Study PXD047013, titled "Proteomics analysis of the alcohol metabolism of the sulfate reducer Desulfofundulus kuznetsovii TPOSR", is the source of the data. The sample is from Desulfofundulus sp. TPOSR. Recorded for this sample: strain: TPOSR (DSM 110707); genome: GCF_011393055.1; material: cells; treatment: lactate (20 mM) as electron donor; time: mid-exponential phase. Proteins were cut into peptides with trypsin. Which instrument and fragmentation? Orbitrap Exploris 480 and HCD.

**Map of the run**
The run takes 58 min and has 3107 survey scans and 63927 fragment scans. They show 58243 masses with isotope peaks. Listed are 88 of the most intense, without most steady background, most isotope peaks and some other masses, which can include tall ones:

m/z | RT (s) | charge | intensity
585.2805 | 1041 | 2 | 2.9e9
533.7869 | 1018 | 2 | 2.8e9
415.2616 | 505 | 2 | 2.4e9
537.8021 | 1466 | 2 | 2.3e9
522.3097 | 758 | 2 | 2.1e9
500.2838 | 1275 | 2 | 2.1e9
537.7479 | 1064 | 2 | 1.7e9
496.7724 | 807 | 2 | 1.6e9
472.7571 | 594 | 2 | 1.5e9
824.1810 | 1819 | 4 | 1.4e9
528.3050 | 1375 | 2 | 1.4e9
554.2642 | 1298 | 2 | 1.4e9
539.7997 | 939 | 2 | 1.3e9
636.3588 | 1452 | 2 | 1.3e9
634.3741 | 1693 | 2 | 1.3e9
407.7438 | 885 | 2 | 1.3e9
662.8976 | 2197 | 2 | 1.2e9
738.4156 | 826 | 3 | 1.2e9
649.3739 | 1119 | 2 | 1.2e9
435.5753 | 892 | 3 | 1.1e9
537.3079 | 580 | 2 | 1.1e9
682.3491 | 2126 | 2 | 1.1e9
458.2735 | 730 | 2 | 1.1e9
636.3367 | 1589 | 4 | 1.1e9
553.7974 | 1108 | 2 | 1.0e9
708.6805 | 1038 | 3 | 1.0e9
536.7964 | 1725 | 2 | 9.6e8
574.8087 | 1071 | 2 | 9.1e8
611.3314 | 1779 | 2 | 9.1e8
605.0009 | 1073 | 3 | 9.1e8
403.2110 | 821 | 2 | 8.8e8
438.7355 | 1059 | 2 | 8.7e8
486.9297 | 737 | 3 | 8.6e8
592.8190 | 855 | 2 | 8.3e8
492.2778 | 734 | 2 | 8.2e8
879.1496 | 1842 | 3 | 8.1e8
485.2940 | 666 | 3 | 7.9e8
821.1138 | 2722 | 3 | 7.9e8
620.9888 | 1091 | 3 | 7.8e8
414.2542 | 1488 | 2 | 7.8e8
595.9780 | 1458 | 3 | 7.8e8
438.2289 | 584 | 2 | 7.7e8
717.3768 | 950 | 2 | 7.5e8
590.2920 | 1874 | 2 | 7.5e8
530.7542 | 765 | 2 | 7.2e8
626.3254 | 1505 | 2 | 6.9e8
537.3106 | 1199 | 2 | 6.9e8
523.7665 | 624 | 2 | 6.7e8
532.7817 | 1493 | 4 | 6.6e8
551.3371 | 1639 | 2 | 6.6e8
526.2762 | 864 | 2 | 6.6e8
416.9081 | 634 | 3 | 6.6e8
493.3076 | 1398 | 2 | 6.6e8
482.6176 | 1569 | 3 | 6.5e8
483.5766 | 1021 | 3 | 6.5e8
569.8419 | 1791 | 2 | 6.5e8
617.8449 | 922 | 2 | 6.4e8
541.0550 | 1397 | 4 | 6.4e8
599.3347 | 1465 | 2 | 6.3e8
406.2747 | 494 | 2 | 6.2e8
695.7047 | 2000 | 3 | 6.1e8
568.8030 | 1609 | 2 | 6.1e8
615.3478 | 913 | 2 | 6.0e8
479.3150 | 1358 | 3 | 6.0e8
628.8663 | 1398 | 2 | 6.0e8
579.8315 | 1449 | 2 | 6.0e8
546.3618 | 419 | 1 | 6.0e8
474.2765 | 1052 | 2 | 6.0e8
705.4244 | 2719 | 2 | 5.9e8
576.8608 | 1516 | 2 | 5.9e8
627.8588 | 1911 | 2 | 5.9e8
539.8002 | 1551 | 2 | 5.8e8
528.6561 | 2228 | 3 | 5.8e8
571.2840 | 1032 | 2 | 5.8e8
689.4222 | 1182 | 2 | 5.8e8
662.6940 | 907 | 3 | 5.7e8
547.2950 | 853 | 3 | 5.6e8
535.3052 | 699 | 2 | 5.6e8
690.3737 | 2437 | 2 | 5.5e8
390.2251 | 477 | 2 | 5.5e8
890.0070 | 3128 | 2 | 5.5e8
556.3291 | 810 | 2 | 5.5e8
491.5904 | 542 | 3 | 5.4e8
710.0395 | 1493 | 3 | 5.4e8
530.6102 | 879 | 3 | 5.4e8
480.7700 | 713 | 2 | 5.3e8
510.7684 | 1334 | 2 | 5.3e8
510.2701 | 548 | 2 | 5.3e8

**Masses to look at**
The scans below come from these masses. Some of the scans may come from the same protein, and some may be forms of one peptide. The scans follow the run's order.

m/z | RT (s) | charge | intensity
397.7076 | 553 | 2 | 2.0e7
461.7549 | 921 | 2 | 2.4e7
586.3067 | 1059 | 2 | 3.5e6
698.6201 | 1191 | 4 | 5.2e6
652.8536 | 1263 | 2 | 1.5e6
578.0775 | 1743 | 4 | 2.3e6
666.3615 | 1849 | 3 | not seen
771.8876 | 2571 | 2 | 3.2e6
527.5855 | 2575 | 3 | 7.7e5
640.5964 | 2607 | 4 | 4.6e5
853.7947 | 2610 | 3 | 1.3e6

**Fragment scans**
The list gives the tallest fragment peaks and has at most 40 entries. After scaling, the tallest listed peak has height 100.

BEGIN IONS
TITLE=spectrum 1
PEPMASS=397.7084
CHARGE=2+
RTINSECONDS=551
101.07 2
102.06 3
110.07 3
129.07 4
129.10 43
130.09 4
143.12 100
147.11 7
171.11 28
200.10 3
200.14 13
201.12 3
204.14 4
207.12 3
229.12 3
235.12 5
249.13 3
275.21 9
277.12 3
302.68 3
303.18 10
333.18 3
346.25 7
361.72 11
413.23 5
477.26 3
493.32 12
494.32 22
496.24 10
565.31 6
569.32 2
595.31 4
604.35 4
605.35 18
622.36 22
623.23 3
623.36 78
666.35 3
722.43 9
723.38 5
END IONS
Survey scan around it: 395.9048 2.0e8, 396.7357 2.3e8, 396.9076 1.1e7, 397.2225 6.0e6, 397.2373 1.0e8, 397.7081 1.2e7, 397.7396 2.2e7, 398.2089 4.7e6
Marked peaks: 101.07 is a2, 102.06 is Imm-E, 129.07 is b2, 129.10 is y1-H2O, 130.09 is y1-NH3, 147.11 is y1, 200.10 is b3, 204.14 is y2, 333.18 is y3, 496.24 is y4, 595.31 is y5, 666.35 is y6
Potential peptides:
* AGAVYEGK 0.90
From: Argininosuccinate synthase (argG, A0A1M6J1U4, Desulfofundulus thermosubterraneus)

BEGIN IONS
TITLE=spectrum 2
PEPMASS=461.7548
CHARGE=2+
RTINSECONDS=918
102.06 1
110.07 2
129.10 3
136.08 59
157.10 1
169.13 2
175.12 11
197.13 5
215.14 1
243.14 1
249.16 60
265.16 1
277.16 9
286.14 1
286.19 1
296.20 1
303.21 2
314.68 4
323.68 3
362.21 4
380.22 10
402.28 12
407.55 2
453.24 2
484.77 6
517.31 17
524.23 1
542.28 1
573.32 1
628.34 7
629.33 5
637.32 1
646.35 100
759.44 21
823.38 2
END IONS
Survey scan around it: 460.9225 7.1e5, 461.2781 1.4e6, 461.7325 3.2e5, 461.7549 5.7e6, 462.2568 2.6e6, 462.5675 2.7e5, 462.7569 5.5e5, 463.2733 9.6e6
Marked peaks: 102.06 is Imm-E, 136.08 is Imm-Y, 175.12 is y1, 215.14 is IE-CO internal, 243.14 is IE internal, 249.16 is a2, 277.16 is b2, 286.19 is y2-NH3, 303.21 is y2, 314.68 is y5-H2O^2, 323.68 is y5^2, 380.22 is y6^2, 402.28 is y3, 453.24 is parent-NH3^2, 517.31 is y4, 628.34 is y5-H2O, 646.35 is y5, 759.44 is y6
Potential peptides:
* YIEDVKR 0.99
From: Argininosuccinate synthase (argG, A0A1M6J1U4, Desulfofundulus thermosubterraneus)

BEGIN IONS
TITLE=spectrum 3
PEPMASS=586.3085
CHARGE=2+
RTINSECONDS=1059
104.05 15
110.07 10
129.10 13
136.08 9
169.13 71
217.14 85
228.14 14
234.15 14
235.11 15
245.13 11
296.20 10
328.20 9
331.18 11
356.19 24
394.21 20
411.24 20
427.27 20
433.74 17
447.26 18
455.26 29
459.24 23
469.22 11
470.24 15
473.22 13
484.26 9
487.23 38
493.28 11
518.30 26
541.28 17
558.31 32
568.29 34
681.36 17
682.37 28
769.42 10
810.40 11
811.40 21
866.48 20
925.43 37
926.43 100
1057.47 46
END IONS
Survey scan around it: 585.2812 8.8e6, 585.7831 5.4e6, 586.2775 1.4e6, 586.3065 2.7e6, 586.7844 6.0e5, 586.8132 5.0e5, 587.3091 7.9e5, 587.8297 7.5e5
Marked peaks: 136.08 is Imm-Y, 235.11 is b2, 433.74 is y8^2, 769.42 is y7, 866.48 is y8
Potential peptides:
* YAAPGETPPLR 0.90
From: Arginine repressor (argR, A0A1M6I6K6, Desulfofundulus thermosubterraneus)
Likely also present: IMDEYAGGVSK, 2+, precursor 585.28. Ions: 234.15 is y2, 245.13 is b2, 447.26 is y5, 518.30 is y6, 681.36 is y7, 810.40 is y8, 925.43 is y9

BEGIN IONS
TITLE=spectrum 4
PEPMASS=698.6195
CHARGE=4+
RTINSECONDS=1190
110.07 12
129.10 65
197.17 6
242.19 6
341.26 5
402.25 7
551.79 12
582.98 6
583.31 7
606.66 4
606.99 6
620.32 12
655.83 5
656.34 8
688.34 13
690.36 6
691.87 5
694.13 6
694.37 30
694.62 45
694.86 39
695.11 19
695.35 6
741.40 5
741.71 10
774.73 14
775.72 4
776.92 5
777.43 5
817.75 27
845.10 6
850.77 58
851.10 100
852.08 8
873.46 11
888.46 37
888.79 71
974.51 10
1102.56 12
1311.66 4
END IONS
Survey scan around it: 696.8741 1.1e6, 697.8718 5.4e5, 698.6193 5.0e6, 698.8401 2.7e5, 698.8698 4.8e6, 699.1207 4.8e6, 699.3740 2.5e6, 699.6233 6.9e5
Marked peaks: 110.07 is Imm-H, 242.19 is b2, 341.26 is b3, 402.25 is y3, 551.79 is y11^2, 582.98 is b17^3, 583.31 is b11-NH3^2, 606.66 is b18^3, 606.99 is b18^3 isotope, 620.32 is y12^2, 655.83 is y13^2, 656.34 is b12^2, 688.34 is y6, 691.87 is b13^2, 694.37 is parent-NH3^4, 694.62 is parent-NH3^4 isotope, 694.86 is parent-NH3^4 2nd isotope, 695.11 is parent-NH3^4 3rd isotope, 741.40 is b14^2, 741.71 is y22^3, 774.73 is y23^3, 776.92 is b15^2, 777.43 is b15^2 isotope, 817.75 is y24^3, 850.77 is y25^3, 851.10 is y25^3 isotope, 873.46 is y8, 888.46 is y26^3, 888.79 is y26^3 isotope, 974.51 is y9, 1102.56 is y11
Potential peptides:
* KLVEVAEREGAEAVAHGATGKGNDQVR 0.99
From: Argininosuccinate synthase (argG, A0A1M6J1U4, Desulfofundulus thermosubterraneus)

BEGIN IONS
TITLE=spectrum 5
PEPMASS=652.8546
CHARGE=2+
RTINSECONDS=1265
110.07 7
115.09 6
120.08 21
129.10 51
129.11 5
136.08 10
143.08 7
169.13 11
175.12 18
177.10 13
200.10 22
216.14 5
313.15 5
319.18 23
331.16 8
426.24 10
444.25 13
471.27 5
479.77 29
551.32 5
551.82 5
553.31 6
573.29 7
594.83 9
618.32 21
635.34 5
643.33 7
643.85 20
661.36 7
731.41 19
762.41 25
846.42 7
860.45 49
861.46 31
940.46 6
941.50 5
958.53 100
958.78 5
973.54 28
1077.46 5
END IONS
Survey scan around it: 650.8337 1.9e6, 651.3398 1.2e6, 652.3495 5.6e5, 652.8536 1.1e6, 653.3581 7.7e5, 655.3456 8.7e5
Marked peaks: 115.09 is a2, 120.08 is Imm-F, 129.11 is Imm-R, 143.08 is b2, 175.12 is y1, 200.10 is b3, 426.24 is PVTQ internal, 479.77 is y9^2, 553.31 is y10^2, 643.85 is parent-H2O^2, 661.36 is y6, 762.41 is y7, 941.50 is y9-NH3, 958.53 is y9
Potential peptides:
* AAGFPVTQATVSR 0.99
From: Arginine repressor (argR, A0A1M6I6K6, Desulfofundulus thermosubterraneus)

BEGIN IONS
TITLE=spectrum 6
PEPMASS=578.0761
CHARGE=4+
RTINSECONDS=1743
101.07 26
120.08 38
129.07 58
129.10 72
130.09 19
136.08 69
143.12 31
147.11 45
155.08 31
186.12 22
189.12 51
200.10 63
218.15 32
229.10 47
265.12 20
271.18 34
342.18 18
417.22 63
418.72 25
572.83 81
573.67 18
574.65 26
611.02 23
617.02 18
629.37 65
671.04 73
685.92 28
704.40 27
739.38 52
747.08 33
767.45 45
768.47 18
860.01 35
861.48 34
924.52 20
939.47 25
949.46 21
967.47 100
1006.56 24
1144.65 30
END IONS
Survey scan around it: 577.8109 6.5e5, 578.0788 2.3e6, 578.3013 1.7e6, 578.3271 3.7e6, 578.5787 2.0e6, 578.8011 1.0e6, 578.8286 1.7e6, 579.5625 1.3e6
Against scan 1, the neutral mass is about 1514.87 Da heavier. Shared peaks include scan 1's b2, b3 and y1.
Marked peaks: 101.07 is a2, 129.07 is b2, 129.10 is y1-H2O, 130.09 is y1-NH3, 136.08 is Imm-Y, 147.11 is y1, 186.12 is GK internal, 200.10 is b3, 218.15 is y2, 572.83 is y11^2, 573.67 is y16^3, 629.37 is y12^2, 671.04 is y18^3, 685.92 is y13^2, 767.45 is y14^2, 860.01 is y16^2, 924.52 is y17^2, 939.47 is b9, 1144.65 is y11
Potential peptides:
* AGAVYEGKYLLGTSMARPLIAK 0.99
From: Argininosuccinate synthase (argG, A0A1M6J1U4, Desulfofundulus thermosubterraneus)

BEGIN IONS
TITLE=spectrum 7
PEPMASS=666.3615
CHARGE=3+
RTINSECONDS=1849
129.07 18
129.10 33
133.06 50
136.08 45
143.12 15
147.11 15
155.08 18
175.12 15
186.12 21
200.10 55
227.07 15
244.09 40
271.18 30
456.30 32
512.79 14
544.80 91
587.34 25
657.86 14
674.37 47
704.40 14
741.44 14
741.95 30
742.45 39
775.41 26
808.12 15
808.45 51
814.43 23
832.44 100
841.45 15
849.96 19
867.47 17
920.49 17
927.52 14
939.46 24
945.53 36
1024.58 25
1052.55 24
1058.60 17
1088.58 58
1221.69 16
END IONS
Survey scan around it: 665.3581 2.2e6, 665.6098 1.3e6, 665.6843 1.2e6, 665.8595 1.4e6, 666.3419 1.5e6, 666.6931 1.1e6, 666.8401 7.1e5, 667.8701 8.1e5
Relative to scan 6, the neutral mass is about 312.21 Da lighter. Shared peaks include scan 6's b2, b3 and b9. Shifted by that mass: that scan's y11 to 832.44 (y8 here).
Marked peaks: 129.07 is b2, 136.08 is Imm-Y, 186.12 is GK internal, 200.10 is b3, 456.30 is y4, 587.34 is y5, 674.37 is y6, 775.41 is y7, 814.43 is y8-H2O, 832.44 is y8, 841.45 is y15-NH3^2, 849.96 is y15^2, 927.52 is y9-H2O, 939.46 is b9, 945.53 is y9, 1052.55 is b10, 1058.60 is y10, 1221.69 is y11
Potential peptides:
* AGAVYEGKYLLGTSMARPL 0.99
From: Argininosuccinate synthase (argG, A0A1M6J1U4, Desulfofundulus thermosubterraneus)

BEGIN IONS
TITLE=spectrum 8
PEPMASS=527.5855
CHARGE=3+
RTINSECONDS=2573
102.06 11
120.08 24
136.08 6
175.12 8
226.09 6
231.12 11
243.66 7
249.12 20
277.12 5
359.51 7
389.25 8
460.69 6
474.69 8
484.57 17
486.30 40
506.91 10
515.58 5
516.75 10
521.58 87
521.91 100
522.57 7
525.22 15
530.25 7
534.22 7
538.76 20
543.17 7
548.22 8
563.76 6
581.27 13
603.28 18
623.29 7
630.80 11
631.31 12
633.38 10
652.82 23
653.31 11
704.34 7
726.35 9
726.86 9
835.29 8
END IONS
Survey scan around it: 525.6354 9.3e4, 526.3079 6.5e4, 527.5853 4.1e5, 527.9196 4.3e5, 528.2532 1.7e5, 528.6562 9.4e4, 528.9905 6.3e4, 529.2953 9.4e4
Marked peaks: 102.06 is a1, 120.08 is Imm-F, 136.08 is Imm-Y, 175.12 is y1, 243.66 is y4^2, 249.12 is a2, 277.12 is b2, 389.25 is y3, 484.57 is y11^3, 486.30 is y4, 521.58 is parent-H2O^3, 521.91 is parent-NH3^3, 530.25 is y8-NH3^2, 538.76 is y8^2, 603.28 is y9^2, 633.38 is y5, 652.82 is y10^2, 726.35 is y11^2, 835.29 is b6
Potential peptides:
* EFVEEYIFPTLR and a calcium ion in place of two protons (+37.947 Da), position not fixed by the fragments 0.90
From: Argininosuccinate synthase (argG, A0A1M6J1U4, Desulfofundulus thermosubterraneus)

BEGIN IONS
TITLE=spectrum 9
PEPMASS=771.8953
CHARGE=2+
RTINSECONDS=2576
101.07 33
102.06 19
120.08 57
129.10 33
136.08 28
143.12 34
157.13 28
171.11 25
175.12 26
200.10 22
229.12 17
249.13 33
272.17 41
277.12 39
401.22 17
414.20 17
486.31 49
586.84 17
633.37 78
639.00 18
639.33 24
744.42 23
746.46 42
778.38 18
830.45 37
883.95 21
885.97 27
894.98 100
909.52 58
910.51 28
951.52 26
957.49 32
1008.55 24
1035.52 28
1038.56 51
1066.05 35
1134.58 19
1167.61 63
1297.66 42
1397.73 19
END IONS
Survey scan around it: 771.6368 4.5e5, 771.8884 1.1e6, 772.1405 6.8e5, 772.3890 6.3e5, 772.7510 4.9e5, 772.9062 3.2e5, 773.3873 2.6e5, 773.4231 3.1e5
Relative to scan 8, this peptide measures about 37.96 Da lighter. The peaks in common include scan 8's b2, y1, y4 and y5.
Marked peaks: 102.06 is a1, 120.08 is Imm-F, 136.08 is Imm-Y, 175.12 is y1, 229.12 is VE internal, 249.13 is a2, 277.12 is b2, 486.31 is y4, 633.37 is y5, 746.46 is y6, 909.52 is y7, 1038.56 is y8, 1167.61 is y9
Potential peptides:
* EFVEEYIFPTLR 0.90
From: Argininosuccinate synthase (argG, A0A1M6J1U4, Desulfofundulus thermosubterraneus)

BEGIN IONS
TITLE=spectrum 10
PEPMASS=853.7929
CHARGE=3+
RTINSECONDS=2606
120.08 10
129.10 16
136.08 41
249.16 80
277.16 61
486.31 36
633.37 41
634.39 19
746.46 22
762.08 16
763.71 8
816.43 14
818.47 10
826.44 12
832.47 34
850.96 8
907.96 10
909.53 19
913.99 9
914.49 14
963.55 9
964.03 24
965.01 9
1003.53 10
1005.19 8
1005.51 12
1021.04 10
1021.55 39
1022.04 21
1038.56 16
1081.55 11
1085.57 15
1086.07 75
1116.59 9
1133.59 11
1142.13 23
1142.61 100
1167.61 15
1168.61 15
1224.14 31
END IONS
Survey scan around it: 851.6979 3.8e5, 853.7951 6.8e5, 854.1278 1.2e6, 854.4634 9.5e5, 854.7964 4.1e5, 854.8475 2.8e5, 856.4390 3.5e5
Compared with scan 9, this peptide measures about 1016.58 Da heavier. The peaks in common include scan 9's y4, y5, y6, y7, y8 and y9.
Marked peaks: 120.08 is Imm-F, 136.08 is Imm-Y, 249.16 is a2, 277.16 is b2, 486.31 is y4, 633.37 is y5, 746.46 is y6, 909.53 is y7, 913.99 is y14^2, 914.49 is y14^2 isotope, 1021.04 is y16^2, 1021.55 is y8-NH3, 1038.56 is y8, 1085.57 is y17^2, 1086.07 is b17^2, 1133.59 is y18-NH3^2, 1142.13 is y18^2, 1167.61 is y9, 1168.61 is y9 isotope
Potential peptides:
* IYIEDVKREFVEEYIFPTLR 0.99
From: Argininosuccinate synthase (argG, A0A1M6J1U4, Desulfofundulus thermosubterraneus)

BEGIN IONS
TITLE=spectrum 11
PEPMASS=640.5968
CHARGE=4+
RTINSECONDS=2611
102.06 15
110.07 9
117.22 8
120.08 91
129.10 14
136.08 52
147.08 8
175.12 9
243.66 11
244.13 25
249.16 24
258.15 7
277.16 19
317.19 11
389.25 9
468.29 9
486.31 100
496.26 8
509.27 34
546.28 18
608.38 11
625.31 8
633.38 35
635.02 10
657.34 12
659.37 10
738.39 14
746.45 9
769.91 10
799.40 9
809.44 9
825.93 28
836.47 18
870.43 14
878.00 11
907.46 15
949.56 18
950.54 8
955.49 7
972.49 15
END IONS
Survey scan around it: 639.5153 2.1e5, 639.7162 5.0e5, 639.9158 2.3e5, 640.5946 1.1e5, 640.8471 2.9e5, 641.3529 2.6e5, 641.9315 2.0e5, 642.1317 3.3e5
The same neutral mass as scan 10, in a different charge state and at about the same time. Shared peaks include that scan's b2, y4 and y5.
Marked peaks: 102.06 is Imm-E, 120.08 is Imm-F, 136.08 is Imm-Y, 175.12 is y1, 243.66 is y4^2, 249.16 is a2, 277.16 is b2, 317.19 is y5^2, 389.25 is y3, 486.31 is y4, 633.38 is y5, 825.93 is b13^2, 907.46 is b14^2, 955.49 is b15-NH3^2
Potential peptides:
* IYIEDVKREFVEEYIFPTLR 0.90
From: Argininosuccinate synthase (argG, A0A1M6J1U4, Desulfofundulus thermosubterraneus)

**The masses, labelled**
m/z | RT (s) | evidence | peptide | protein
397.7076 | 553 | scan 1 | AGAVYEGK | argG
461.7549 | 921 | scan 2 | YIEDVKR | argG
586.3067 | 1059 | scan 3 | YAAPGETPPLR | argR
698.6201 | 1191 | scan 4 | KLVEVAEREGAEAVAHGATGKGNDQVR | argG
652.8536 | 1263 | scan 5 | AAGFPVTQATVSR | argR
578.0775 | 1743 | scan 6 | AGAVYEGKYLLGTSMARPLIAK | argG
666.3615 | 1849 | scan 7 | AGAVYEGKYLLGTSMARPL | argG
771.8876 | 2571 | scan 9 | EFVEEYIFPTLR | argG
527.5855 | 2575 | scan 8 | EFVEEYIFPTLR with a calcium ion in place of two protons (+37.947 Da); the site is not settled | argG
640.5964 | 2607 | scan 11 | IYIEDVKREFVEEYIFPTLR | argG
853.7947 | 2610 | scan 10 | IYIEDVKREFVEEYIFPTLR | argG

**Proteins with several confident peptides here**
- Scans 1, 2, 4, 6, 7, 8, 9, 10 and 11: 7 peptides of Argininosuccinate synthase (argG, A0A1M6J1U4, Desulfofundulus thermosubterraneus). These scans cover residues 57-125 of its 403 residues.
- Scans 3 and 5: 2 peptides of Arginine repressor (argR, A0A1M6I6K6, Desulfofundulus thermosubterraneus). These scans cover residues 30-42 and 61-71 of its 151 residues.